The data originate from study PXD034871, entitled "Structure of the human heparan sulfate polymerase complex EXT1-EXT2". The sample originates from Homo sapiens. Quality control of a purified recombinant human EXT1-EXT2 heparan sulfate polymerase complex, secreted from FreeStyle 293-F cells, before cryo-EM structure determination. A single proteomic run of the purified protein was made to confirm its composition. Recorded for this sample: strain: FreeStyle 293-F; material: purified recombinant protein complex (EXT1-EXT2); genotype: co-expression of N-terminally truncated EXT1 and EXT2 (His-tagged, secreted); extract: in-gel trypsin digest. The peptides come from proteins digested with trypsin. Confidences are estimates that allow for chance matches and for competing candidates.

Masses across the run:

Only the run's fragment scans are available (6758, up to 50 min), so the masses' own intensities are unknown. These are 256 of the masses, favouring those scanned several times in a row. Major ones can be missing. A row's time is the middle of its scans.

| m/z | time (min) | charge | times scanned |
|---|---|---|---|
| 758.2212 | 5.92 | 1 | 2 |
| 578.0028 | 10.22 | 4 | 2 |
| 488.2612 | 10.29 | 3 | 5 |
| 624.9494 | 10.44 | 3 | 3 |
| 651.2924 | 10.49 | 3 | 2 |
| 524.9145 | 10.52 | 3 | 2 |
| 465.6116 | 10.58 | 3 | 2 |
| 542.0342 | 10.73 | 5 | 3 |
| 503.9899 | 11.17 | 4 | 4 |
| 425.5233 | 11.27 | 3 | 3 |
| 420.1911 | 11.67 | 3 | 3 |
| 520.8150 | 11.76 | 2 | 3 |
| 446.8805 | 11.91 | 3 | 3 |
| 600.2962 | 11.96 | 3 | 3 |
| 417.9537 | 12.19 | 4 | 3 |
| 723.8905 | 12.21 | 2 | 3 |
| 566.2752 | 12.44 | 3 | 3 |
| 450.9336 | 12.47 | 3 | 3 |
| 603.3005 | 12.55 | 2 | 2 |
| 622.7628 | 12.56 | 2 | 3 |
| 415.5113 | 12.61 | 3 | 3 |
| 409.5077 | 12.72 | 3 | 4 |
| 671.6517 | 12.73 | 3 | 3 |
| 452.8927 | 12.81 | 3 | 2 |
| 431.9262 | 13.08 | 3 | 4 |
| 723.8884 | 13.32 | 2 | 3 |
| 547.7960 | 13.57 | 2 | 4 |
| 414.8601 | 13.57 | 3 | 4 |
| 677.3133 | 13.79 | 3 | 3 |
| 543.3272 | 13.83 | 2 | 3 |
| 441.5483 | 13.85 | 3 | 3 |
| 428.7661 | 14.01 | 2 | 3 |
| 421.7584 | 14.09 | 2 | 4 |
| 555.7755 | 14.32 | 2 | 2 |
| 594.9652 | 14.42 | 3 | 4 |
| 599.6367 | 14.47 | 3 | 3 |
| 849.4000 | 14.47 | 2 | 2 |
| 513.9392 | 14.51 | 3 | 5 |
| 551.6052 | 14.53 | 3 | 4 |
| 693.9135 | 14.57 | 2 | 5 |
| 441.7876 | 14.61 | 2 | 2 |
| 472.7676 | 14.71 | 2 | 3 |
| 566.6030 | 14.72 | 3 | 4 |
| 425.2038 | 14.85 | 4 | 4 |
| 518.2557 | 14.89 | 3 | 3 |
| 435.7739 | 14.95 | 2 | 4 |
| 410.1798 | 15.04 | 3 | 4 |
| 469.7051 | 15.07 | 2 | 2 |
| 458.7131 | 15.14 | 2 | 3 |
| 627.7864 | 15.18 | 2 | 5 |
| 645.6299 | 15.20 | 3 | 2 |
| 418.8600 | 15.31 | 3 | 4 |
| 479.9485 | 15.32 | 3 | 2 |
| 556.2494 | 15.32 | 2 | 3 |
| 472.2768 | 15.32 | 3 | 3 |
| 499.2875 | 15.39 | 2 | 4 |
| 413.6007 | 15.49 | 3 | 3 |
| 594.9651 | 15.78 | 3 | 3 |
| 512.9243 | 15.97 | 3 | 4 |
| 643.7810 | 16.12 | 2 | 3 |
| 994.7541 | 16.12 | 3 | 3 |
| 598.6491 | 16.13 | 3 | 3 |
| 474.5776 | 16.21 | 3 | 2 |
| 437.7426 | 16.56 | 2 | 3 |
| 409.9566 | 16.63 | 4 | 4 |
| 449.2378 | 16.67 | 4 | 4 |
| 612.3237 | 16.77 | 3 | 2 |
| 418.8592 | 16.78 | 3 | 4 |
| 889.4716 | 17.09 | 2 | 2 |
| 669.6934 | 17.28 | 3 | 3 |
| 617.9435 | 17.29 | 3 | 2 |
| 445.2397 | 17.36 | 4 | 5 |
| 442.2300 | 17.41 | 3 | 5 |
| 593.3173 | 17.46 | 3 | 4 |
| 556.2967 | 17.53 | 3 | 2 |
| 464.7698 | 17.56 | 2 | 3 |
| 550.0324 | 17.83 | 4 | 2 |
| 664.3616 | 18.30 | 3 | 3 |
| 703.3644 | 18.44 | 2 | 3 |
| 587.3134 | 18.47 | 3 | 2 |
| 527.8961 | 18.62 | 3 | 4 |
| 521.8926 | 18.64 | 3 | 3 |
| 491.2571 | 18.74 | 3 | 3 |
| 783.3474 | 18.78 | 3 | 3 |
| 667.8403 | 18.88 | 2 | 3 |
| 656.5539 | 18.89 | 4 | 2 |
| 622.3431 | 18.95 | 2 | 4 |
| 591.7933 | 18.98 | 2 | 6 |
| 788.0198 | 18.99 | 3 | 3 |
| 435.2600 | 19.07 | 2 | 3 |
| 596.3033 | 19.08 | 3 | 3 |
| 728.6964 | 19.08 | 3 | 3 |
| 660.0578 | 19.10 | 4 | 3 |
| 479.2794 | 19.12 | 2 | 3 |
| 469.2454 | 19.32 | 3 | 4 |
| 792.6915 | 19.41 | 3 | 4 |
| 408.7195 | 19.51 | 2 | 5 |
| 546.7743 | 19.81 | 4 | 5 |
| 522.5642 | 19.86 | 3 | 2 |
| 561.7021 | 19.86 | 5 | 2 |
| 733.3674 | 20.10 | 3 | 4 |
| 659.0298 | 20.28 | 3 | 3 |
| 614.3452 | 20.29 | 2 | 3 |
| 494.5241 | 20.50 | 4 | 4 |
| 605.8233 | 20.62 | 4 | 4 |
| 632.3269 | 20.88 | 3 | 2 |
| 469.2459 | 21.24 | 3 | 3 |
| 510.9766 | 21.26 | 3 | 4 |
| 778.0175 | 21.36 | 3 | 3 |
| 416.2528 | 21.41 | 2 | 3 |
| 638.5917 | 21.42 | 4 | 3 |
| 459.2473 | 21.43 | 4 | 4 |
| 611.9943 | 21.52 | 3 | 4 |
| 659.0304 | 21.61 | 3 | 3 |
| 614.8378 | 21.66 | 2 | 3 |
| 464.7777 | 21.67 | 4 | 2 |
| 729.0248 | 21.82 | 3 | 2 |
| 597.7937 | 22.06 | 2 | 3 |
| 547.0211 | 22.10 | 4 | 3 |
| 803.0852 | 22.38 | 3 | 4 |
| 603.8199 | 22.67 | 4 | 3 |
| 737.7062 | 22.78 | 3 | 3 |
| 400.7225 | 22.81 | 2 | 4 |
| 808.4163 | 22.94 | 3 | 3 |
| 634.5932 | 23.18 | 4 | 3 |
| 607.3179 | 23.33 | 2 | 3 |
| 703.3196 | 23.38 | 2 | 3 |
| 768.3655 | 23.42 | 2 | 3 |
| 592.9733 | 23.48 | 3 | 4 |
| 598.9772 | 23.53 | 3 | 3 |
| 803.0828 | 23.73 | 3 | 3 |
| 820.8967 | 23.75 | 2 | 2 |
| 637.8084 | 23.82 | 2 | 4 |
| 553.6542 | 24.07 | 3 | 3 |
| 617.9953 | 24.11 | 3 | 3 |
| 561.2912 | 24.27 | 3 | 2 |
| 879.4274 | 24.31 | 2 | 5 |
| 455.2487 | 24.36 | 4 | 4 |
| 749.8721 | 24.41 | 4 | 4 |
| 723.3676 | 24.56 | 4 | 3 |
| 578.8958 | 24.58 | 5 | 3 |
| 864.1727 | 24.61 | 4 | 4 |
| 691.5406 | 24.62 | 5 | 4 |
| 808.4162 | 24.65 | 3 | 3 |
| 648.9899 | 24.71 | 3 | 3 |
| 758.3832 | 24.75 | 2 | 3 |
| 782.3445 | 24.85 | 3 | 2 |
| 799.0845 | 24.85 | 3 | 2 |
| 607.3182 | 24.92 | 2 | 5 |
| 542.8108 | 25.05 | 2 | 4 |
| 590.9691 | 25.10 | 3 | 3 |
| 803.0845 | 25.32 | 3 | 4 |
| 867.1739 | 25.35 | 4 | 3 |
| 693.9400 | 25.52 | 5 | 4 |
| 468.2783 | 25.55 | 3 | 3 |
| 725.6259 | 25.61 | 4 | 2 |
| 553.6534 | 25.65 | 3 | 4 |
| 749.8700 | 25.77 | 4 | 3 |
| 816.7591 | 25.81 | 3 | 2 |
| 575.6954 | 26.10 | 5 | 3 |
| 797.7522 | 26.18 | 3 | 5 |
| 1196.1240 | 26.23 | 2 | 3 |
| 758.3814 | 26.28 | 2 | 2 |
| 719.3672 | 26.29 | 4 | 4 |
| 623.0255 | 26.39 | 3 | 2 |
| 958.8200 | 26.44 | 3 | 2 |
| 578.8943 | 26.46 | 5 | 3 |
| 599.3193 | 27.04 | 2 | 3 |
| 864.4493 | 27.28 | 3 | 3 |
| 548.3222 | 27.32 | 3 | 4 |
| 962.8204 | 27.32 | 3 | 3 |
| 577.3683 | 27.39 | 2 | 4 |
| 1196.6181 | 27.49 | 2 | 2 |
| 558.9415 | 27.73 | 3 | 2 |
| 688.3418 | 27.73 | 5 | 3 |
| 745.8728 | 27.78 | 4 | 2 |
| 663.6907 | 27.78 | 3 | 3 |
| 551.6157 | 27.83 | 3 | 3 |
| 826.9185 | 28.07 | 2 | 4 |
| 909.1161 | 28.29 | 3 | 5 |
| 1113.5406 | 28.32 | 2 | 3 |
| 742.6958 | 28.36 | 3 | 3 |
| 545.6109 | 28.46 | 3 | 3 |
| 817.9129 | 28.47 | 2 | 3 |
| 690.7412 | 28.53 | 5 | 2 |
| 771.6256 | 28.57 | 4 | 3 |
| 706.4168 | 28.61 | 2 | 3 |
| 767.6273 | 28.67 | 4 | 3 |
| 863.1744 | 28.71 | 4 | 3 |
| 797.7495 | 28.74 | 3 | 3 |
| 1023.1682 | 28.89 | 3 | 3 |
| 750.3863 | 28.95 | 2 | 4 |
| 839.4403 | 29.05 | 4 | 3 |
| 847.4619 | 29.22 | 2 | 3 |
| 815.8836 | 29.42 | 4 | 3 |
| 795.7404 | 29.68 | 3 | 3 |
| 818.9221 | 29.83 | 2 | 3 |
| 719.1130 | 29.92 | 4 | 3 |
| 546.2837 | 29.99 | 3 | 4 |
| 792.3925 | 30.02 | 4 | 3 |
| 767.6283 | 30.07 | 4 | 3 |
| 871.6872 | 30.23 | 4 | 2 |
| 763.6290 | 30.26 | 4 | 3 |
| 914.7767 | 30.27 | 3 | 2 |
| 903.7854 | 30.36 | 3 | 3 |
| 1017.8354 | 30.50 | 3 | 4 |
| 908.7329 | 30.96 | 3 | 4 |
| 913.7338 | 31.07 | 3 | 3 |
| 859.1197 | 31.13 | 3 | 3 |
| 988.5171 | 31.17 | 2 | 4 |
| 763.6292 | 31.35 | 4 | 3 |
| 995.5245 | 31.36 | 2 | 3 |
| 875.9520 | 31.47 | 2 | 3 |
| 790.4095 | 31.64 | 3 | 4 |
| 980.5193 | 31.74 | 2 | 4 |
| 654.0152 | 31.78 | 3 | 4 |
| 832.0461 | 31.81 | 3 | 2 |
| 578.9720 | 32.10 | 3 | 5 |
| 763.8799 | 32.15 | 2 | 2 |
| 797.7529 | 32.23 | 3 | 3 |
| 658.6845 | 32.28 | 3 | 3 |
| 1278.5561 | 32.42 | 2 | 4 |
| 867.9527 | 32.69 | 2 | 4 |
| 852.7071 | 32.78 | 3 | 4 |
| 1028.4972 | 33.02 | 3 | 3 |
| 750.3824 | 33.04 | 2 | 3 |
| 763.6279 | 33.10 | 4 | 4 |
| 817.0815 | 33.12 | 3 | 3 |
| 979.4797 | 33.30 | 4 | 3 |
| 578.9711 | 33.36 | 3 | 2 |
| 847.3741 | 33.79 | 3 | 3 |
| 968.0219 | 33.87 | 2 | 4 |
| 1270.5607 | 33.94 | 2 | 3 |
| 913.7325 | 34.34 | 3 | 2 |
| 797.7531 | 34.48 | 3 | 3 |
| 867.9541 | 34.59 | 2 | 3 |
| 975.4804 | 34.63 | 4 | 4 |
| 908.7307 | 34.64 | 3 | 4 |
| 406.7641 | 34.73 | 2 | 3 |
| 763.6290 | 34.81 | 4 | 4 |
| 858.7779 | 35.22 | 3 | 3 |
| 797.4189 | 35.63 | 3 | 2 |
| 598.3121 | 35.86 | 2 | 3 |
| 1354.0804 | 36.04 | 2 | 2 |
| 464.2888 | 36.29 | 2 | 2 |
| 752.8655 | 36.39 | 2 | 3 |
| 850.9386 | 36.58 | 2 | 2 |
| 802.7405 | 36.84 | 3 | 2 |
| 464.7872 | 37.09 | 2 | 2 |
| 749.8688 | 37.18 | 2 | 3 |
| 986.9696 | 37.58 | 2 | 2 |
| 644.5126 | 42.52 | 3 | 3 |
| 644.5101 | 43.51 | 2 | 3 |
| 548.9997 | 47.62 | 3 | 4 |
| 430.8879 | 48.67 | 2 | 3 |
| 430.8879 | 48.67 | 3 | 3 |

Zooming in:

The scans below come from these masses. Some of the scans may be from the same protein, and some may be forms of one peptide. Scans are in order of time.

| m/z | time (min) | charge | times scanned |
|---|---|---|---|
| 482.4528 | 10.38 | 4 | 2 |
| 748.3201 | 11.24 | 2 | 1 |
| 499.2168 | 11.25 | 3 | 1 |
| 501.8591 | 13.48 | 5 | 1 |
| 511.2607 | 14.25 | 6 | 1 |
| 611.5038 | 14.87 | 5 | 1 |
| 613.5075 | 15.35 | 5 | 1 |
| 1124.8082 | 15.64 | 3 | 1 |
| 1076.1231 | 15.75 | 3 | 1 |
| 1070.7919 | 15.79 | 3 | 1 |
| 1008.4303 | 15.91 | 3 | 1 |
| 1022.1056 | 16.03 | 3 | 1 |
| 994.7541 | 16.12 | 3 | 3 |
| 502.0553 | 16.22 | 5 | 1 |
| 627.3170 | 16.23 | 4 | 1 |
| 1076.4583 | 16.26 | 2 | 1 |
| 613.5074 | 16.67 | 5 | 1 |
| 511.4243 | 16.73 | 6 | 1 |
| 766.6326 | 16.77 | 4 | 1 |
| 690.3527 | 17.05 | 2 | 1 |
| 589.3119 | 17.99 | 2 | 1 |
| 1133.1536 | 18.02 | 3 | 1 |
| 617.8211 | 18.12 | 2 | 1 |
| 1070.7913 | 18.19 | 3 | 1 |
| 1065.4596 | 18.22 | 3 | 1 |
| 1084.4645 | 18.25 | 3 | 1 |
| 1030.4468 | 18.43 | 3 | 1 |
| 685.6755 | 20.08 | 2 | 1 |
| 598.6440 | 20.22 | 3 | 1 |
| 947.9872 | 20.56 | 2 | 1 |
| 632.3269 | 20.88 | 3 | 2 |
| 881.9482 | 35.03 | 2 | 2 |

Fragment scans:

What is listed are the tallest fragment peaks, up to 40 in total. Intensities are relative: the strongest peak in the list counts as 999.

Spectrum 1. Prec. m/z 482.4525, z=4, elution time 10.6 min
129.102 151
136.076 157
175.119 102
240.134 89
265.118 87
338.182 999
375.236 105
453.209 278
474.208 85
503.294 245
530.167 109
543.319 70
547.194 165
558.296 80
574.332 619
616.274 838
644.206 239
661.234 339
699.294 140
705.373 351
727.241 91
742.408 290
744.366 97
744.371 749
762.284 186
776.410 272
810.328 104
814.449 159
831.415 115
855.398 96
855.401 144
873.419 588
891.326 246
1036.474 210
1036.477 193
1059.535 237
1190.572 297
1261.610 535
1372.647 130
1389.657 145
Leading candidate: C[Carbamidomethyl]DRDNTEYEKYDYR
Assignment confidence: near certain, 99%
Also possible: none in contention
Source protein: Exostosin-1 (EXT1, Q16394)
Peak identities:
y2: 338.182
y4: 616.274
b5: 661.234
y3: 453.209
b7: 891.326
b5-NH3: 644.206
y7: 1036.474
b6: 762.284
b4: 547.194
Imm-Y: 136.076
y6-H2O: 855.401
b4-NH3: 530.167
y1: 175.119
y5: 744.366

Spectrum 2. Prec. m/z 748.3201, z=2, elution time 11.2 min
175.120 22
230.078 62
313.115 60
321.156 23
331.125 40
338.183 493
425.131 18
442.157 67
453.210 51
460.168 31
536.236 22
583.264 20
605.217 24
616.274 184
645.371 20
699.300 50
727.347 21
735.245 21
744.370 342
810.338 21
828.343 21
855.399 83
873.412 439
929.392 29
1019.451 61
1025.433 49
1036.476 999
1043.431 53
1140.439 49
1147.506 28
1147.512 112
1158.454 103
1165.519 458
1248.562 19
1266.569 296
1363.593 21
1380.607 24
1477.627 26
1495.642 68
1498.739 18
Against scan 1, the neutral mass is about 431.16 Da lighter. The peaks in common include scan 1's y1, y2, y3, y4, y5 and y7. Shifted by that mass: scan 1's b5 to 230.078 (b2 here), b6 to 331.125 (b3 here), b7 to 460.168 (b4 here).
Leading candidate: DNTEYEKYDYR
Assignment confidence: near certain, 99%
Also possible: none in contention
Source protein: Exostosin-1 (EXT1, Q16394)
Peak identities:
y7: 1036.476
y2: 338.183
y8: 1165.519
y6: 873.412
y5: 744.370
y9: 1266.569
y4: 616.274
b9: 1158.454
y6-H2O: 855.399
p: 1495.642
b4-H2O: 442.157
b2: 230.078
y7-NH3: 1019.451
b3-H2O: 313.115
b8: 1043.431
y3: 453.210
b8-H2O: 1025.433
b3: 331.125
b4: 460.168
y8-H2O: 1147.506
y10: 1380.607
b5-H2O: 605.217
y2-NH3: 321.156
internal-EKYD: 536.236
y1: 175.120
y10-NH3: 1363.593
y5-NH3: 727.347
b6-NH3: 735.245
y8^2: 583.264
y9-H2O: 1248.562

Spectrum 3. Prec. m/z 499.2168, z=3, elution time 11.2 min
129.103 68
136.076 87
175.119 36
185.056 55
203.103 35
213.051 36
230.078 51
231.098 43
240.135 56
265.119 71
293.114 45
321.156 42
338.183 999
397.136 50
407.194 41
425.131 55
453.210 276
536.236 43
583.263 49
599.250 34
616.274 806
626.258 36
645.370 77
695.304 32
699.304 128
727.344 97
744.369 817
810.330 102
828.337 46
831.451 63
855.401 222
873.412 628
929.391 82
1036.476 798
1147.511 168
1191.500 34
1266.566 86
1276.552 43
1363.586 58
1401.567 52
Same neutral mass as scan 2, at another charge and at about the same time. Shared peaks include that scan's y2, y3, y4, y5, y6, y7, y8^2 and y9.
Leading candidate: DNTEYEKYDYR
Assignment confidence: near certain, 99%
Also possible: none in contention
Source protein: Exostosin-1 (EXT1, Q16394)
Peak identities:
y2: 338.183
y5: 744.369
y4: 616.274
y7: 1036.476
y6: 873.412
y3: 453.210
y6-H2O: 855.401
y8-H2O: 1147.511
y5-NH3: 727.344
Imm-Y: 136.076
y9: 1266.566
internal-EY-CO: 265.119
y10-NH3: 1363.586
b2: 230.078
y8^2: 583.263
internal-EY: 293.114
internal-EKYD: 536.236
internal-TE: 231.098
y2-NH3: 321.156
internal-KYD: 407.194
b2-NH3: 213.051
y1: 175.119
internal-TE-CO: 203.103
y4-NH3: 599.250

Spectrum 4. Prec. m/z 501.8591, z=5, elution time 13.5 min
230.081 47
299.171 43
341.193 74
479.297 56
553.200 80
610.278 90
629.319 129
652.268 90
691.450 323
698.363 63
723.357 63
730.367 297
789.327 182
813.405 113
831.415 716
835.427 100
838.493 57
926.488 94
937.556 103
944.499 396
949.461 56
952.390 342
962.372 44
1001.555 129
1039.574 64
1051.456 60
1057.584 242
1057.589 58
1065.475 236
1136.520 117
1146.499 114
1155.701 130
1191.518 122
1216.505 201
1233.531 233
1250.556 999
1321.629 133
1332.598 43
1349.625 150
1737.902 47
Leading candidate: NALYHVHNGEDVVLLTTC[Carbamidomethyl]KHGK
Assignment confidence: near certain, 99%
Also possible: none in contention
Source protein: Exostosin-1 (EXT1, Q16394)
Peak identities:
b11: 1250.556
y7: 831.415
y8: 944.499
y6: 730.367
y9: 1057.584
b11-NH3: 1233.531
b12: 1349.625
a12: 1321.629
y5: 629.319
y7-H2O: 813.405
b7: 835.427
y8-H2O: 926.488
y3: 341.193
y9-H2O: 1039.574
b6: 698.363
b8: 949.461
b3: 299.171
b12-NH3: 1332.598

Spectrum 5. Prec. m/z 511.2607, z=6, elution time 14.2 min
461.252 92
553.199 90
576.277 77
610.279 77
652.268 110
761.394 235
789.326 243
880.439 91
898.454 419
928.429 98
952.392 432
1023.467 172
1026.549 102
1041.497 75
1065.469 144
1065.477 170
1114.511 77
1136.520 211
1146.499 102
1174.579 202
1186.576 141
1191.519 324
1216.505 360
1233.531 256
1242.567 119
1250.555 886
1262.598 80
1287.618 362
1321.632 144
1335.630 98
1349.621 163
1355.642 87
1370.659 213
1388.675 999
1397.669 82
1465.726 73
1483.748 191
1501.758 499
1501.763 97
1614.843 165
Compared with scan 4, the neutral mass is about 557.26 Da heavier. The peaks in common include that scan's b11 and b12. Shifted by that mass: that scan's y3 to 898.454 (y7 here), y5 to 1186.576 (y9 here), y6 to 1287.618 (y10 here), y7 to 1388.675 (y11 here), y8 to 1501.758 (y12 here).
Leading candidate: NALYHVHNGEDVVLLTTC[Carbamidomethyl]KHGKDWQK
Assignment confidence: very likely, 90%
Also possible: none in contention
Source protein: Exostosin-1 (EXT1, Q16394)
Peak identities:
y11: 1388.675
b11: 1250.555
y12: 1501.758
y7: 898.454
y10: 1287.618
b11-NH3: 1233.531
y6: 761.394
y11-H2O: 1370.659
y20-NH3^2: 1174.579
y12-H2O: 1483.748
y13: 1614.843
b12: 1349.621
a12: 1321.632
y9: 1186.576
y8: 1026.549
y3: 461.252
y7-H2O: 880.439
y4: 576.277

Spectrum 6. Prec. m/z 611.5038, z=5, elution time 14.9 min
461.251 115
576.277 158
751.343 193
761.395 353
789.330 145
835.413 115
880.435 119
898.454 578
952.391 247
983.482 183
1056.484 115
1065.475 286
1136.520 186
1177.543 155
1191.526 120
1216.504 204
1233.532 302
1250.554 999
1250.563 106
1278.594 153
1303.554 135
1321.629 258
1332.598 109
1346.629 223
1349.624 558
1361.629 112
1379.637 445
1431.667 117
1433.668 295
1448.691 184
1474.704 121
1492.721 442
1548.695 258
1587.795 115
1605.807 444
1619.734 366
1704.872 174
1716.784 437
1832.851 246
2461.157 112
Leading candidate: NALYHVHNGEDVVLLTTC[Trioxidation]KHGKDWQK
Assignment confidence: toss-up, 40%
Also possible: none in contention
Source protein: Exostosin-1 (EXT1, Q16394), if the peptide is right
Peak identities:
b11: 1250.554
y7: 898.454
b12: 1349.624
y11: 1379.637
y13: 1605.807
y12: 1492.721
y6: 761.395
b11-NH3: 1233.532
a12: 1321.629
b13: 1448.691
y14: 1704.872
y4: 576.277
y9: 1177.543
y10: 1278.594
y12-H2O: 1474.704
y7-H2O: 880.435
b13-NH3: 1431.667
y13-H2O: 1587.795
y3: 461.251
b7: 835.413
y11-H2O: 1361.629
b12-NH3: 1332.598

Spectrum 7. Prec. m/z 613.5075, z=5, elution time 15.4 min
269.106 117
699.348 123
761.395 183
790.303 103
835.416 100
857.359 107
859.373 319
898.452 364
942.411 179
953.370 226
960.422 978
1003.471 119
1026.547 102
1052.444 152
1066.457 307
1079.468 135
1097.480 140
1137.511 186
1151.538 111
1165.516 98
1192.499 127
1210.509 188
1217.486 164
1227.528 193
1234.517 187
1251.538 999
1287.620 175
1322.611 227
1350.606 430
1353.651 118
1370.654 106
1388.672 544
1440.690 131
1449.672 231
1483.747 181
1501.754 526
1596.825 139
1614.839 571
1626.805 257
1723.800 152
Against scan 5, the neutral mass is about 0.98 Da heavier. Shared peaks include that scan's y6, y7, y8, y10, y11, y12 and y13. Moved by the same mass: that scan's b11 to 1251.538, b12 to 1350.606.
Leading candidate: NALYHVHN[Deamidated]GEDVVLLTTC[Carbamidomethyl]KHGKDWQK
Assignment confidence: likely, 65%
Also possible: N[Deamidated]ALYHVHNGEDVVLLTTC[Carbamidomethyl]KHGKDWQK (long shot, 5%)
Source protein: Exostosin-1 (EXT1, Q16394), if the peptide is right
Peak identities for the leading candidate:
b11: 1251.538
y13: 1614.839
y11: 1388.672
y12: 1501.754
b12: 1350.606
y7: 898.452
b13: 1449.672
a12: 1322.611
b11-NH3: 1234.517
y6: 761.395
y12-H2O: 1483.747
y10: 1287.620
y13-H2O: 1596.825
y11-H2O: 1370.654
y8: 1026.547
b7: 835.416

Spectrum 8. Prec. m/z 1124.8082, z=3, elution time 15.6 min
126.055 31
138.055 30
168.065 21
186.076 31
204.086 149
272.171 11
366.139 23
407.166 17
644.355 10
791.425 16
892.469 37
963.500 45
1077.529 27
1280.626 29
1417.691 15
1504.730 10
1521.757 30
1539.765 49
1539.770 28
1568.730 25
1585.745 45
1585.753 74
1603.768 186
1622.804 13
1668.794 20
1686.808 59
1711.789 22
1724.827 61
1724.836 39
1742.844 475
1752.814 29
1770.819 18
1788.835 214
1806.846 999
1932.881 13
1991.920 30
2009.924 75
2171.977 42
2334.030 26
Leading candidate: EM[Oxidation]LHNATFC[Carbamidomethyl]LVPR carrying about 1769 Da of N-glycan of unsettled composition
Assignment confidence: very likely, 90%
Also possible: none in contention
Source protein: Exostosin-1 (EXT1, Q16394)
Peak identities:
Y1: 1806.846
Y0: 1603.768
HexNAc oxonium: 204.086
Y2: 2009.924
y8: 963.500
Y3: 2171.977
y7: 892.469
HexNAc-H2O oxonium: 186.076
HexNAc fragment oxonium: 138.055
Y4: 2334.030
HexHexNAc oxonium: 366.139
HexNAc-2H2O oxonium: 168.065
y6: 791.425
y2: 272.171
y5: 644.355

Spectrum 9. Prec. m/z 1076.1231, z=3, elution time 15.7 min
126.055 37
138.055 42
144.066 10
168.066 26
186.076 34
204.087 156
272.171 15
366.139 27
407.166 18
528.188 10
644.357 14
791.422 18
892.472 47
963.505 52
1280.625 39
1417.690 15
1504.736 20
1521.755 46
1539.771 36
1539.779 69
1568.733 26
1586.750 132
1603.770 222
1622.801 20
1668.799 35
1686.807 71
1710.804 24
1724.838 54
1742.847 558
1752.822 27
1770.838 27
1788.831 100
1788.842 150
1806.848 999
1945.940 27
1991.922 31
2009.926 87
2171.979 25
Leading candidate: EM[Oxidation]LHN[Glycan:HexNAc4Hex5]ATFC[Carbamidomethyl]LVPR
Assignment confidence: very likely, 90%
Also possible: none in contention
Source protein: Exostosin-1 (EXT1, Q16394)
Peak identities:
Y1: 1806.848
Y0: 1603.770
HexNAc oxonium: 204.087
Y2: 2009.926
y8: 963.505
y7: 892.472
HexNAc fragment oxonium: 138.055
HexNAc-H2O oxonium: 186.076
HexHexNAc oxonium: 366.139
HexNAc-2H2O oxonium: 168.066
Y3: 2171.979
y6: 791.422
y2: 272.171
y5: 644.357
Hex2HexNAc oxonium: 528.188
HexNAc fragment oxonium: 144.066

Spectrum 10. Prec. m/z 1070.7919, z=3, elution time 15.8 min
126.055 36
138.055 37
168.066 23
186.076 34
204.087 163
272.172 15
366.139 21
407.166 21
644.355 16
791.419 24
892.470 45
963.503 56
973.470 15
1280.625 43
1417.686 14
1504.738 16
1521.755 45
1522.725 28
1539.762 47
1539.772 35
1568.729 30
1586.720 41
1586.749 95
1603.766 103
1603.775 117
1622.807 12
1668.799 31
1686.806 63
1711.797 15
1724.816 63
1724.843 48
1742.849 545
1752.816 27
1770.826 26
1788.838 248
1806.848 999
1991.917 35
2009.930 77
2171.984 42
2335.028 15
Leading candidate: EM[Oxidation]LHNATFC[Carbamidomethyl]LVPR with an N-glycan of about 1607 Da, composition not settled
Assignment confidence: very likely, 90%
Also possible: none in contention
Source protein: Exostosin-1 (EXT1, Q16394)
Peak identities:
Y1: 1806.848
HexNAc oxonium: 204.087
Y0: 1603.775
Y2: 2009.930
y8: 963.503
y7: 892.470
Y3: 2171.984
HexNAc fragment oxonium: 138.055
HexNAc-H2O oxonium: 186.076
y6: 791.419
HexNAc-2H2O oxonium: 168.066
HexHexNAc oxonium: 366.139
y5: 644.355
y2: 272.172

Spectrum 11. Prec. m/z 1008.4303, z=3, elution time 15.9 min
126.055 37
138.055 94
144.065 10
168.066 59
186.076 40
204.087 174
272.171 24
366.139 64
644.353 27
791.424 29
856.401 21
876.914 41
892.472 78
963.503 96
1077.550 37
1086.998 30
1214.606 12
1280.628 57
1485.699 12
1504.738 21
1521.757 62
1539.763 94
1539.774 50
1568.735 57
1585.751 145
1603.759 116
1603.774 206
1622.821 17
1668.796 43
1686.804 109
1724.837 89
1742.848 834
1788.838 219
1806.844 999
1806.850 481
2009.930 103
Leading candidate: EM[Oxidation]LHN[Glycan:HexNAc3Hex5]ATFC[Carbamidomethyl]LVPR
Assignment confidence: very likely, 90%
Also possible: none in contention
Source protein: Exostosin-1 (EXT1, Q16394)
Peak identities:
Y1: 1806.850
Y0: 1603.774
HexNAc oxonium: 204.087
Y2: 2009.930
y8: 963.503
HexNAc fragment oxonium: 138.055
y7: 892.472
HexHexNAc oxonium: 366.139
HexNAc-2H2O oxonium: 168.066
HexNAc-H2O oxonium: 186.076
y9: 1077.550
y6: 791.424
y5: 644.353
y2: 272.171
y10: 1214.606
HexNAc fragment oxonium: 144.065

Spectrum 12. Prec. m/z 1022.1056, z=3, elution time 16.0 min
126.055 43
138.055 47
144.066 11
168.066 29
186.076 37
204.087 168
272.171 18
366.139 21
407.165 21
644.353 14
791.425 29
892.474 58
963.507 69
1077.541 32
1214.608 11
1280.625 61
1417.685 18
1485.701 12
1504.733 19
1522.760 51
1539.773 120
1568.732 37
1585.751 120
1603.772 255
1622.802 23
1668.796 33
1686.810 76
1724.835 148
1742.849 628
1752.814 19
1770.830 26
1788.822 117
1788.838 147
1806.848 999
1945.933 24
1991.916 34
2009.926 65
Leading candidate: EM[Oxidation]LHN[Glycan:HexNAc4Hex4]ATFC[Carbamidomethyl]LVPR
Assignment confidence: very likely, 90%
Also possible: none in contention
Source protein: Exostosin-1 (EXT1, Q16394)
Peak identities:
Y1: 1806.848
Y0: 1603.772
HexNAc oxonium: 204.087
y8: 963.507
Y2: 2009.926
y7: 892.474
HexNAc fragment oxonium: 138.055
HexNAc-H2O oxonium: 186.076
y9: 1077.541
HexNAc-2H2O oxonium: 168.066
y6: 791.425
HexHexNAc oxonium: 366.139
y2: 272.171
y5: 644.353
HexNAc fragment oxonium: 144.066
y10: 1214.608

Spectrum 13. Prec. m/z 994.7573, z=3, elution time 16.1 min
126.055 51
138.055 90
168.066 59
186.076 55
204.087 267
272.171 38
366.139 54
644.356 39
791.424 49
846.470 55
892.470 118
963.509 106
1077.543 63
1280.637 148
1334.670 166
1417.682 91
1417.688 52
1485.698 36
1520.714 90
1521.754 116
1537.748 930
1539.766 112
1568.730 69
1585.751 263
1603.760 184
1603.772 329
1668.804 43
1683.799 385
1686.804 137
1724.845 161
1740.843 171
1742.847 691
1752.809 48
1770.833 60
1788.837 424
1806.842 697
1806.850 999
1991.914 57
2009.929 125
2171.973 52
Leading candidate: EM[Oxidation]LHN[Glycan:HexNAc2Hex6]ATFC[Carbamidomethyl]LVPR
Assignment confidence: very likely, 90%
Also possible: none in contention
Source protein: Exostosin-1 (EXT1, Q16394)
Peak identities:
Y1: 1806.850
Y0: 1603.772
HexNAc oxonium: 204.087
Y2: 2009.929
y7: 892.470
y8: 963.509
HexNAc fragment oxonium: 138.055
y9: 1077.543
HexNAc-2H2O oxonium: 168.066
HexNAc-H2O oxonium: 186.076
HexHexNAc oxonium: 366.139
Y3: 2171.973
y6: 791.424
y5: 644.356
y2: 272.171

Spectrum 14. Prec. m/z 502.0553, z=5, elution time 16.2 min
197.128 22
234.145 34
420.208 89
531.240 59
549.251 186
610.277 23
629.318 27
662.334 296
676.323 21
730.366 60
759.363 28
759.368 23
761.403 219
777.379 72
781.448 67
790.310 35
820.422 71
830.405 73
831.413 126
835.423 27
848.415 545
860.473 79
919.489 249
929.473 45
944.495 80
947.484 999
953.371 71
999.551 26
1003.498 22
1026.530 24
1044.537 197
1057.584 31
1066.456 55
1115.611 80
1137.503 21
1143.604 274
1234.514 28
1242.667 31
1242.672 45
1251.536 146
Against scan 4, the neutral mass is about 0.98 Da heavier. Shared peaks include that scan's b7, y5, y6, y7, y8 and y9. Moved by the same mass: scan 4's b11 to 1251.536.
Leading candidate: NALYHVHN[Deamidated]GEDVVLLTTC[Carbamidomethyl]KHGK
Assignment confidence: very likely, 85%
Also possible: none in contention
Source protein: Exostosin-1 (EXT1, Q16394)
Peak identities:
b11: 1251.536
y7: 831.413
y8: 944.495
y6: 730.366
y9: 1057.584
b11-NH3: 1234.514
y5: 629.318
b7: 835.423

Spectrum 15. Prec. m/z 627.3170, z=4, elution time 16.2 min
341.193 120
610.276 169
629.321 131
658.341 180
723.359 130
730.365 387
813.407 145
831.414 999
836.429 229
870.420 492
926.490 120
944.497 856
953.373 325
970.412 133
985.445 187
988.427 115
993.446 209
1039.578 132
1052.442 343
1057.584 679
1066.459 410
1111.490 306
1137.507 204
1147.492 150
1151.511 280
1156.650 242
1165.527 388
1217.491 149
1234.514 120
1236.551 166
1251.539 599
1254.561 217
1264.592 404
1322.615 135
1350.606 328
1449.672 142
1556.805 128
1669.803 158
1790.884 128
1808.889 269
Same neutral mass as scan 14, in a different charge state and at about the same time. Shared peaks include that scan's b11, y5, y6, y7, y8 and y9.
Leading candidate: NALYHVHN[Deamidated]GEDVVLLTTC[Carbamidomethyl]KHGK
Assignment confidence: very likely, 95%
Also possible: none in contention
Source protein: Exostosin-1 (EXT1, Q16394)
Peak identities:
y7: 831.414
y8: 944.497
y9: 1057.584
b11: 1251.539
y6: 730.365
b12: 1350.606
y16: 1808.889
y10: 1156.650
y15^2: 836.429
y7-H2O: 813.407
b13: 1449.672
a12: 1322.615
y9-H2O: 1039.578
y5: 629.321
y16-H2O: 1790.884
y14: 1556.805
y8-H2O: 926.490
b11-NH3: 1234.514
y3: 341.193

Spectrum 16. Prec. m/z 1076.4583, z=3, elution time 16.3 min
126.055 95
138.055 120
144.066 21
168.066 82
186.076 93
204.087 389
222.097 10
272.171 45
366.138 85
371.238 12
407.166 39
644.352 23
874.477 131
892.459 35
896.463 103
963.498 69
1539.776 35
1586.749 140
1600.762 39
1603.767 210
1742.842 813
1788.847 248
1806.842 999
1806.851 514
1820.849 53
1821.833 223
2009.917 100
Leading candidate: EM[Oxidation]LHN[Glycan:HexNAc4Hex5]ATFC[Carbamidomethyl]LVPR isolated at M+1
Assignment confidence: very likely, 90%
Also possible: none in contention
Source protein: Exostosin-1 (EXT1, Q16394)
Peak identities:
Y1: 1806.851
HexNAc oxonium: 204.087
Y0: 1603.767
HexNAc fragment oxonium: 138.055
Y2: 2009.917
HexNAc-H2O oxonium: 186.076
HexHexNAc oxonium: 366.138
HexNAc-2H2O oxonium: 168.066
y8: 963.498
y2: 272.171
y7: 892.459
y5: 644.352
HexNAc fragment oxonium: 144.066
y3: 371.238

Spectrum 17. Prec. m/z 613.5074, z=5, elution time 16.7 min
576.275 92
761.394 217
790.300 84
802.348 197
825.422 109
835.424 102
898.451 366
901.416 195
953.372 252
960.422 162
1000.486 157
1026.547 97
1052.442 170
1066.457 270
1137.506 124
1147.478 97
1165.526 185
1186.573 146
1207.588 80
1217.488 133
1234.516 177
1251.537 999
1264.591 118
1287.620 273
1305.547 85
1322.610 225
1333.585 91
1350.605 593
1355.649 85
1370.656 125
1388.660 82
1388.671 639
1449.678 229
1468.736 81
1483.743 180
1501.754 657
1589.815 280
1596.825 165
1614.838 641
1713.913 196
Against scan 5, the neutral mass is about 0.98 Da heavier. Recurring here: that scan's y6, y7, y8, y9, y10, y11, y12 and y13. Shifted by that mass: scan 5's b11 to 1251.537, b12 to 1350.605.
Leading candidate: NALYHVHN[Deamidated]GEDVVLLTTC[Carbamidomethyl]KHGKDWQK
Assignment confidence: likely, 80%
Also possible: none in contention
Source protein: Exostosin-1 (EXT1, Q16394), if the peptide is right
Peak identities:
b11: 1251.537
y12: 1501.754
y13: 1614.838
y11: 1388.671
b12: 1350.605
y7: 898.451
y10: 1287.620
b13: 1449.678
a12: 1322.610
y6: 761.394
y14: 1713.913
y12-H2O: 1483.743
b11-NH3: 1234.516
y13-H2O: 1596.825
y9: 1186.573
y11-H2O: 1370.656
b7: 835.424
y8: 1026.547
y4: 576.275
b12-NH3: 1333.585

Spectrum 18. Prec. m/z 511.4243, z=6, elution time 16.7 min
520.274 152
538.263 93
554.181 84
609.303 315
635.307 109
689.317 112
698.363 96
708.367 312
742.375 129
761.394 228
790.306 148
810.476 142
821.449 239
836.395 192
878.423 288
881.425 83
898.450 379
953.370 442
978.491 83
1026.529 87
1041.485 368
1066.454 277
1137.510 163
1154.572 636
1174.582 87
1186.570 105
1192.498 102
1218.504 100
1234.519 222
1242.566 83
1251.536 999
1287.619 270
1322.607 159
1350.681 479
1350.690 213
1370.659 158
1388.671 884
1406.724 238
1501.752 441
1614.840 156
Relative to scan 5, this peptide measures about 0.98 Da heavier. Recurring here: scan 5's y6, y7, y9, y10, y11, y12 and y13. Moved by the same mass: scan 5's b11 to 1251.536.
Leading candidate: NALYHVHN[Deamidated]GEDVVLLTTC[Carbamidomethyl]KHGKDWQK
Assignment confidence: very likely, 85%
Also possible: N[Deamidated]ALYHVHNGEDVVLLTTC[Carbamidomethyl]KHGKDWQK (long shot, 5%)
Source protein: Exostosin-1 (EXT1, Q16394)
Peak identities for the leading candidate:
b11: 1251.536
y11: 1388.671
y12: 1501.752
y7: 898.450
y10: 1287.619
y6: 761.394
b11-NH3: 1234.519
y11-H2O: 1370.659
y13: 1614.840
y12-H2O^2: 742.375
y10-H2O^2: 635.307
y9: 1186.570
b6: 698.363
y20-H2O^2: 1174.582
y7-NH3: 881.425

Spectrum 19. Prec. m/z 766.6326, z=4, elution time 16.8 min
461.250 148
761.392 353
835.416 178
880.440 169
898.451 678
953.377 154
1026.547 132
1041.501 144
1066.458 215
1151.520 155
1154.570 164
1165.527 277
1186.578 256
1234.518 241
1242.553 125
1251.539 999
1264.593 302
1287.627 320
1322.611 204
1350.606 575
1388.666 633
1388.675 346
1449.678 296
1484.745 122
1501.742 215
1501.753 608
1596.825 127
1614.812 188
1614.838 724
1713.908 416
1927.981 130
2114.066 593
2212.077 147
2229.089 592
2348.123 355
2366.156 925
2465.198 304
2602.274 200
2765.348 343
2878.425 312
The same neutral mass as scan 18, in a different charge state and at about the same time. The peaks in common include that scan's b11, y6, y7, y9, y10, y11, y12 and y13.
Leading candidate: NALYHVHN[Deamidated]GEDVVLLTTC[Carbamidomethyl]KHGKDWQK
Assignment confidence: very likely, 90%
Also possible: none in contention
Source protein: Exostosin-1 (EXT1, Q16394)
Peak identities:
b11: 1251.539
y20: 2366.156
y13: 1614.838
y7: 898.451
y12: 1501.753
y18: 2114.066
y19: 2229.089
b12: 1350.606
y14: 1713.908
y20-H2O: 2348.123
y6: 761.392
y11: 1388.675
y23: 2765.348
y10: 1287.627
y24: 2878.425
y21: 2465.198
b13: 1449.678
y9: 1186.578
b11-NH3: 1234.518
a12: 1322.611
y22: 2602.274
b7: 835.416
y7-H2O: 880.440
y3: 461.250
y19-NH3: 2212.077
y8: 1026.547
y13-H2O: 1596.825

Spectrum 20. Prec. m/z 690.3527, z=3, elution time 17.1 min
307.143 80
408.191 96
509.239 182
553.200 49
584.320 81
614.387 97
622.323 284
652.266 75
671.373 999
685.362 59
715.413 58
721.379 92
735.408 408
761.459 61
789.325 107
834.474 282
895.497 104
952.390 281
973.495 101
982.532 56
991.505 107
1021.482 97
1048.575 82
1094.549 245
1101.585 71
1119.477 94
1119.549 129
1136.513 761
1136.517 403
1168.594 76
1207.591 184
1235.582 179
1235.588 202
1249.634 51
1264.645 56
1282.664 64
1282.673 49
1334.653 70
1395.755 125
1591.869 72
Leading candidate: ALYHVHNGEDVVLLTTC[Carbamidomethyl]K
Assignment confidence: near certain, 99%
Also possible: none in contention
Source protein: Exostosin-1 (EXT1, Q16394)
Peak identities:
b10: 1136.513
y6: 735.408
y5: 622.323
y7: 834.474
a11: 1207.591
y4: 509.239
b11: 1235.582
b9: 1021.482
y3: 408.191
b10-NH3: 1119.477
b6: 721.379
y9: 1048.575
b5: 584.320
y2: 307.143
b12: 1334.653

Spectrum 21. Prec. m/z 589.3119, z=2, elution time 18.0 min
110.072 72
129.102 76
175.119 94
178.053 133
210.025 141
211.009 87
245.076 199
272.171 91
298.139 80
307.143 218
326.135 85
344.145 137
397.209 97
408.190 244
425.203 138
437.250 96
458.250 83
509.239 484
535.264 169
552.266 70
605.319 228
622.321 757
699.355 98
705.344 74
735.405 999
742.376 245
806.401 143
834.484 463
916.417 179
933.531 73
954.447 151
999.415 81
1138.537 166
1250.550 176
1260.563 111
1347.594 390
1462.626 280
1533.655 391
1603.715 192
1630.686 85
Compared with scan 20, the neutral mass is about 891.43 Da lighter. Recurring here: that scan's y2, y3, y4, y5 and y6.
Leading candidate: EDVVLLTTC[Carbamidomethyl]K
Assignment confidence: near certain, 99%
Also possible: none in contention
Source protein: Exostosin-1 (EXT1, Q16394)
Peak identities:
y6: 735.405
y5: 622.321
y4: 509.239
y3: 408.190
y2: 307.143
b2: 245.076
b4-H2O: 425.203
b3: 344.145
b3-H2O: 326.135
y1-H2O: 129.102

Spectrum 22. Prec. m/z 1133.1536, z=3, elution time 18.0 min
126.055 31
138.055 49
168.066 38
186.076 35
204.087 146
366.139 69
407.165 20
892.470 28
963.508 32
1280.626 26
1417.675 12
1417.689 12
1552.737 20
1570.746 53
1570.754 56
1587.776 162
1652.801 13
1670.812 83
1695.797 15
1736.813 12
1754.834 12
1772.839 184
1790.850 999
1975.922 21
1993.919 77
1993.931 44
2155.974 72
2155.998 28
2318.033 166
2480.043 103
Leading candidate: no confident match

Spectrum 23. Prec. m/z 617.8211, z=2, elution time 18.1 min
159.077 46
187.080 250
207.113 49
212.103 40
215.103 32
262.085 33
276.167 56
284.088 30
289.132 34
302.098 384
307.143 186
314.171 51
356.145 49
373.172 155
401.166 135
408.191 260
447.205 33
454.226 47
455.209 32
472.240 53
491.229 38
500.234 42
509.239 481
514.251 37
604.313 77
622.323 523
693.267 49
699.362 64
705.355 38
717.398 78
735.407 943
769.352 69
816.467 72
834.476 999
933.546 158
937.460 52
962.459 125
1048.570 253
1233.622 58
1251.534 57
Against scan 21, the neutral mass is about 57.02 Da heavier. Recurring here: that scan's y2, y3, y4, y5 and y6. Shifted by that mass: that scan's b2 to 302.098 (b3 here), b3 to 401.166 (b4 here).
Leading candidate: GEDVVLLTTC[Carbamidomethyl]K
Assignment confidence: near certain, 99%
Also possible: none in contention
Source protein: Exostosin-1 (EXT1, Q16394)
Peak identities:
y7: 834.476
y6: 735.407
y5: 622.323
y4: 509.239
b3: 302.098
y3: 408.191
y9: 1048.570
y2: 307.143
y8: 933.546
a4: 373.172
b4: 401.166
y6-H2O: 717.398
y5-H2O: 604.313
y7-H2O: 816.467
a5: 472.240
internal-DVV: 314.171
a2: 159.077
b5: 500.234
y4-H2O: 491.229
y2-H2O: 289.132
internal-TC[Carbamidomethyl]: 262.085
internal-DV: 215.103
b3-H2O: 284.088

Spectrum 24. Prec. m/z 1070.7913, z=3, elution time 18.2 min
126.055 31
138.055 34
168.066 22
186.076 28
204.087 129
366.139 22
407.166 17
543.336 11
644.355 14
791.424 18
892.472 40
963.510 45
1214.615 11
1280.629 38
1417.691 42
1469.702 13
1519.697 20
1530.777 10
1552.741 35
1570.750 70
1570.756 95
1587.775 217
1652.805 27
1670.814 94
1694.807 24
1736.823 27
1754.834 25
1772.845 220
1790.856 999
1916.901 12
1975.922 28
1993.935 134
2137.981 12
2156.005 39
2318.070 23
Leading candidate: EMLHN[Glycan:HexNAc4Hex5]ATFC[Carbamidomethyl]LVPR
Assignment confidence: very likely, 90%
Also possible: none in contention
Source protein: Exostosin-1 (EXT1, Q16394)
Peak identities:
Y1: 1790.856
Y0: 1587.775
Y2: 1993.935
HexNAc oxonium: 204.087
y8: 963.510
y7: 892.472
Y3: 2156.005
HexNAc fragment oxonium: 138.055
HexNAc-H2O oxonium: 186.076
HexNAc-2H2O oxonium: 168.066
HexHexNAc oxonium: 366.139
y6: 791.424
y5: 644.355
y10: 1214.615

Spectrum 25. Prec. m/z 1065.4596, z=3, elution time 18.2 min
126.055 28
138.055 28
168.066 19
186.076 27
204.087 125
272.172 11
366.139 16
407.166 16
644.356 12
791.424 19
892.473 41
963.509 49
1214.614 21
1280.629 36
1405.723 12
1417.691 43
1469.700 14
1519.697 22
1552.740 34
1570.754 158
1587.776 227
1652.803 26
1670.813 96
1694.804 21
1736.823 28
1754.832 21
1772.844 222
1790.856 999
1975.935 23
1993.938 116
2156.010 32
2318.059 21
Leading candidate: EMLHNATFC[Carbamidomethyl]LVPR, glycosylated (about 1607 Da of glycan, composition uncertain)
Assignment confidence: very likely, 90%
Also possible: none in contention
Source protein: Exostosin-1 (EXT1, Q16394)
Peak identities:
Y1: 1790.856
Y0: 1587.776
HexNAc oxonium: 204.087
Y2: 1993.938
y8: 963.509
y7: 892.473
Y3: 2156.010
HexNAc fragment oxonium: 138.055
HexNAc-H2O oxonium: 186.076
y10: 1214.614
Y4: 2318.059
y6: 791.424
HexNAc-2H2O oxonium: 168.066
HexHexNAc oxonium: 366.139
y5: 644.356
y2: 272.172

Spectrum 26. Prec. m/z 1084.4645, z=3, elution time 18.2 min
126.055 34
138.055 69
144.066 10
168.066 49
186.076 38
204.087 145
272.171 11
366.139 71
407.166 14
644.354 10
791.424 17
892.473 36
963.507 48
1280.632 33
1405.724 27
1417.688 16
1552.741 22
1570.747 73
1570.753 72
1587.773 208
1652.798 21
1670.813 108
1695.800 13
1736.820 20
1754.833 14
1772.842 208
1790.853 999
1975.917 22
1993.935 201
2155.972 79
Leading candidate: EMLHN[Glycan:HexNAc5Hex4]ATFC[Carbamidomethyl]LVPR
Assignment confidence: very likely, 90%
Also possible: none in contention
Source protein: Exostosin-1 (EXT1, Q16394)
Peak identities:
Y1: 1790.853
Y0: 1587.773
Y2: 1993.935
HexNAc oxonium: 204.087
Y3: 2155.972
HexHexNAc oxonium: 366.139
HexNAc fragment oxonium: 138.055
HexNAc-2H2O oxonium: 168.066
y8: 963.507
HexNAc-H2O oxonium: 186.076
y7: 892.473
y6: 791.424
y2: 272.171
y5: 644.354
HexNAc fragment oxonium: 144.066

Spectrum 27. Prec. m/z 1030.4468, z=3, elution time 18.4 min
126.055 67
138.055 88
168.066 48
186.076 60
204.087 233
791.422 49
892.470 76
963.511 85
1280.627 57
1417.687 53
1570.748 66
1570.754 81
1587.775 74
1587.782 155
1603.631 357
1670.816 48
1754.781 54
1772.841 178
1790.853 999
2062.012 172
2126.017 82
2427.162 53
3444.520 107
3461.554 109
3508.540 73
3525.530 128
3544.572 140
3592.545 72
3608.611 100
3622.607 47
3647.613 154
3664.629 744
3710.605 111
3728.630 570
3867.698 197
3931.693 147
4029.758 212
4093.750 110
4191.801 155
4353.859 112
Leading candidate: EMLHN[Glycan:HexNAc5Hex3]ATFC[Carbamidomethyl]LVPR
Assignment confidence: very likely, 90%
Also possible: none in contention
Source protein: Exostosin-1 (EXT1, Q16394)
Peak identities:
Y1: 1790.853
HexNAc oxonium: 204.087
HexNAc fragment oxonium: 138.055
y8: 963.511
y7: 892.470
Y0: 1587.775
HexNAc-H2O oxonium: 186.076
y6: 791.422
HexNAc-2H2O oxonium: 168.066

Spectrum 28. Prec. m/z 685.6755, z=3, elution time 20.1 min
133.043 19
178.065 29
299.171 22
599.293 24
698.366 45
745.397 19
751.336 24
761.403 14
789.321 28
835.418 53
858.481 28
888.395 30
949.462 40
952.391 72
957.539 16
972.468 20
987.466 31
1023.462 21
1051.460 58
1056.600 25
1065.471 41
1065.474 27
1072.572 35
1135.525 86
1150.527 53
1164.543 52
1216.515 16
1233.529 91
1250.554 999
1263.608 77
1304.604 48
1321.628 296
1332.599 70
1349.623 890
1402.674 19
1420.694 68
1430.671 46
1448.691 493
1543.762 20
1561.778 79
Compared with scan 4, the neutral mass is about 450.25 Da lighter. Recurring here: scan 4's b3, b6, b7, b8, b11 and b12.
Leading candidate: NALYHVHNGEDVVLLTTC[Carbamidomethyl]
Assignment confidence: very likely, 90%
Also possible: none in contention
Source protein: Exostosin-1 (EXT1, Q16394)
Peak identities:
b11: 1250.554
b12: 1349.623
b13: 1448.691
a12: 1321.628
b11-NH3: 1233.529
b10: 1135.525
b14: 1561.778
b12-NH3: 1332.599
a13: 1420.694
b7: 835.418
b13-H2O: 1430.671
b6: 698.366
b8: 949.462
b5: 599.293
b3: 299.171
b14-H2O: 1543.762
Imm-C(cam): 133.043

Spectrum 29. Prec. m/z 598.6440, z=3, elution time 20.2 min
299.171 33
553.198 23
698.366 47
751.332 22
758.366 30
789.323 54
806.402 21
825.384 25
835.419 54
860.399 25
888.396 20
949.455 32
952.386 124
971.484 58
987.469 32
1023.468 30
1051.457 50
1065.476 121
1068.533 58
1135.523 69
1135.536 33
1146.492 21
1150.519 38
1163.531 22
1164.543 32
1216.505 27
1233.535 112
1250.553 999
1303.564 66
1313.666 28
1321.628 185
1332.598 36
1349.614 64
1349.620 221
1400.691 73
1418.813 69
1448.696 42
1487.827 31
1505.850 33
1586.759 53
Compared with scan 28, the neutral mass is about 261.09 Da lighter. Recurring here: that scan's b3, b6, b7, b8, b10, b11, b12 and b13.
Leading candidate: NALYHVHNGEDVVLLT
Assignment confidence: near certain, 99%
Also possible: none in contention
Source protein: Exostosin-1 (EXT1, Q16394)
Peak identities:
b11: 1250.553
b12: 1349.620
a12: 1321.628
b11-NH3: 1233.535
b10: 1135.523
b7: 835.419
b6: 698.366
b13: 1448.696
b12-NH3: 1332.598
b3: 299.171
b8: 949.455

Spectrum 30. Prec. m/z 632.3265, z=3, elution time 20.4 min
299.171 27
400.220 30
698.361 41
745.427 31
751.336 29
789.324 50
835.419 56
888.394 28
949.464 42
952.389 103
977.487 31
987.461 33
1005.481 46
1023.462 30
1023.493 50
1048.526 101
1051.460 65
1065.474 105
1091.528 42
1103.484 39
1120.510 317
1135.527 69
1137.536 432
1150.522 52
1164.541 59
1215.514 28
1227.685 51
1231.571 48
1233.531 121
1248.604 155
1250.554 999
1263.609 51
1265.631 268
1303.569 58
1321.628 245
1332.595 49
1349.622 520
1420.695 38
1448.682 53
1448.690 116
Against scan 29, this peptide measures about 101.05 Da heavier. Recurring here: that scan's b3, b6, b7, b8, b10, b11, b12 and b13.
Leading candidate: NALYHVHNGEDVVLLTT
Assignment confidence: near certain, 99%
Also possible: none in contention
Source protein: Exostosin-1 (EXT1, Q16394)
Peak identities:
b11: 1250.554
b12: 1349.622
a12: 1321.628
b11-NH3: 1233.531
b13: 1448.690
b10: 1135.527
b7: 835.419
b12-NH3: 1332.595
b8: 949.464
b6: 698.361
a13: 1420.695
b3: 299.171

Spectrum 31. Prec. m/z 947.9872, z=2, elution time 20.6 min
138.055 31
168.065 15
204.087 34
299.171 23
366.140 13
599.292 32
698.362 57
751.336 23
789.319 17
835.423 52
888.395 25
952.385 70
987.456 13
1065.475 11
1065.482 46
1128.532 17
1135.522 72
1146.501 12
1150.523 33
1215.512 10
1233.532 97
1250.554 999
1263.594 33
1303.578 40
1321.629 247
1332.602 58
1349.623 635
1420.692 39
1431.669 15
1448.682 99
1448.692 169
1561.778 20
The same neutral mass as scan 30, at another charge and at about the same time. The peaks in common include that scan's b3, b6, b7, b10, b11, b12 and b13.
Leading candidate: NALYHVHNGEDVVLLTT
Assignment confidence: near certain, 99%
Also possible: none in contention
Source protein: Exostosin-1 (EXT1, Q16394)
Peak identities:
b11: 1250.554
b12: 1349.623
a12: 1321.629
b13: 1448.692
b11-NH3: 1233.532
b10: 1135.522
b12-NH3: 1332.602
b6: 698.362
b7: 835.423
a13: 1420.692
b5: 599.292
b3: 299.171
b14: 1561.778
b13-NH3: 1431.669

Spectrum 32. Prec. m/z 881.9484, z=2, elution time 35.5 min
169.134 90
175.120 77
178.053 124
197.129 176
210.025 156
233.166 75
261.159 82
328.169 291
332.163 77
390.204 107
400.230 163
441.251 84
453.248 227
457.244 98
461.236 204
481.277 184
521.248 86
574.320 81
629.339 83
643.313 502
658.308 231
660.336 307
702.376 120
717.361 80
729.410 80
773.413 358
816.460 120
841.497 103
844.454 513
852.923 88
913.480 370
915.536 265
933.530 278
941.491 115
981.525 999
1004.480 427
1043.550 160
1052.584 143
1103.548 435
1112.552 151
Leading candidate: FLEALQAAC[Carbamidomethyl]VPVMLSN
Assignment confidence: near certain, 99%
Also possible: none in contention
Source protein: Exostosin-1 (EXT1, Q16394)
Peak identities:
b8: 844.454
y6-NH3: 643.313
b10: 1103.548
b9: 1004.480
b7: 773.413
y6: 660.336
internal-PVM: 328.169
b4: 461.236
a8: 816.460
b6: 702.376
b3: 390.204
internal-PVML: 441.251
b2: 261.159
b5: 574.320
internal-MLS: 332.163
a2: 233.166

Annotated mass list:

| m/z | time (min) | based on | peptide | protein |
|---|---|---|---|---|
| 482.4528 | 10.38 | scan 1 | C[Carbamidomethyl]DRDNTEYEKYDYR | EXT1 |
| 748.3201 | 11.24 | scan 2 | DNTEYEKYDYR | EXT1 |
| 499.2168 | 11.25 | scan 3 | DNTEYEKYDYR | EXT1 |
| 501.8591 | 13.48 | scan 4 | NALYHVHNGEDVVLLTTC[Carbamidomethyl]KHGK | EXT1 |
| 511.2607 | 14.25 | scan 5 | NALYHVHNGEDVVLLTTC[Carbamidomethyl]KHGKDWQK | EXT1 |
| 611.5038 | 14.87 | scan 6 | NALYHVHNGEDVVLLTTC[Trioxidation]KHGKDWQK (only a guess) | EXT1, if the peptide is right |
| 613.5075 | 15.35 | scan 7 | NALYHVHN[Deamidated]GEDVVLLTTC[Carbamidomethyl]KHGKDWQK (uncertain) | EXT1, if the peptide is right |
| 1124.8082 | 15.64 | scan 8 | EM[Oxidation]LHNATFC[Carbamidomethyl]LVPR, glycosylated (about 1769 Da of glycan, composition uncertain) | EXT1 |
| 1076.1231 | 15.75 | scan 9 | EM[Oxidation]LHN[Glycan:HexNAc4Hex5]ATFC[Carbamidomethyl]LVPR | EXT1 |
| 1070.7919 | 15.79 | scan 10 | EM[Oxidation]LHNATFC[Carbamidomethyl]LVPR carrying about 1607 Da of N-glycan of unsettled composition | EXT1 |
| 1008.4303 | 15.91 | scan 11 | EM[Oxidation]LHN[Glycan:HexNAc3Hex5]ATFC[Carbamidomethyl]LVPR | EXT1 |
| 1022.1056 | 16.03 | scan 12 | EM[Oxidation]LHN[Glycan:HexNAc4Hex4]ATFC[Carbamidomethyl]LVPR | EXT1 |
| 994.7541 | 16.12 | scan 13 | EM[Oxidation]LHN[Glycan:HexNAc2Hex6]ATFC[Carbamidomethyl]LVPR | EXT1 |
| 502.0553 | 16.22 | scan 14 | NALYHVHN[Deamidated]GEDVVLLTTC[Carbamidomethyl]KHGK | EXT1 |
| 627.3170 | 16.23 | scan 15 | NALYHVHN[Deamidated]GEDVVLLTTC[Carbamidomethyl]KHGK | EXT1 |
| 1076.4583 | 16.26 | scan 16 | EM[Oxidation]LHN[Glycan:HexNAc4Hex5]ATFC[Carbamidomethyl]LVPR isolated at M+1 | EXT1 |
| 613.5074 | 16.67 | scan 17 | NALYHVHN[Deamidated]GEDVVLLTTC[Carbamidomethyl]KHGKDWQK (uncertain) | EXT1, if the peptide is right |
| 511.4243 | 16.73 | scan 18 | NALYHVHN[Deamidated]GEDVVLLTTC[Carbamidomethyl]KHGKDWQK | EXT1 |
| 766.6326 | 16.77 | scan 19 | NALYHVHN[Deamidated]GEDVVLLTTC[Carbamidomethyl]KHGKDWQK | EXT1 |
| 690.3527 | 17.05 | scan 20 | ALYHVHNGEDVVLLTTC[Carbamidomethyl]K | EXT1 |
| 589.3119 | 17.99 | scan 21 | EDVVLLTTC[Carbamidomethyl]K | EXT1 |
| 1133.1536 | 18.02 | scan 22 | unassigned | - |
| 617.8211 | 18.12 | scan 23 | GEDVVLLTTC[Carbamidomethyl]K | EXT1 |
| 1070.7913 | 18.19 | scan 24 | EMLHN[Glycan:HexNAc4Hex5]ATFC[Carbamidomethyl]LVPR | EXT1 |
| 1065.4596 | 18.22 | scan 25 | EMLHNATFC[Carbamidomethyl]LVPR, glycosylated (about 1607 Da of glycan, composition uncertain) | EXT1 |
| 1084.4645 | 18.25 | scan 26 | EMLHN[Glycan:HexNAc5Hex4]ATFC[Carbamidomethyl]LVPR | EXT1 |
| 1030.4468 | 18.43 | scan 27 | EMLHN[Glycan:HexNAc5Hex3]ATFC[Carbamidomethyl]LVPR | EXT1 |
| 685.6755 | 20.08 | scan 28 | NALYHVHNGEDVVLLTTC[Carbamidomethyl] | EXT1 |
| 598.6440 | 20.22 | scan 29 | NALYHVHNGEDVVLLT | EXT1 |
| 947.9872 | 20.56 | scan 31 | NALYHVHNGEDVVLLTT | EXT1 |
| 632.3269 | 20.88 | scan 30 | NALYHVHNGEDVVLLTT | EXT1 |
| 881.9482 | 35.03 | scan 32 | FLEALQAAC[Carbamidomethyl]VPVMLSN | EXT1 |

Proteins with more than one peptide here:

- Scans 1, 2, 3, 4, 5, 8, 9, 10, 11, 12, 13, 14, 15, 16, 18, 19, 20, 21, 23, 24, 25, 26, 27, 28, 29, 30, 31 and 32: 12 peptides of Exostosin-1 (EXT1, Q16394). These scans cover residues 281-306, 312-338 and 347-362 of its 746 residues. Scans 6, 7 and 17 may belong here too.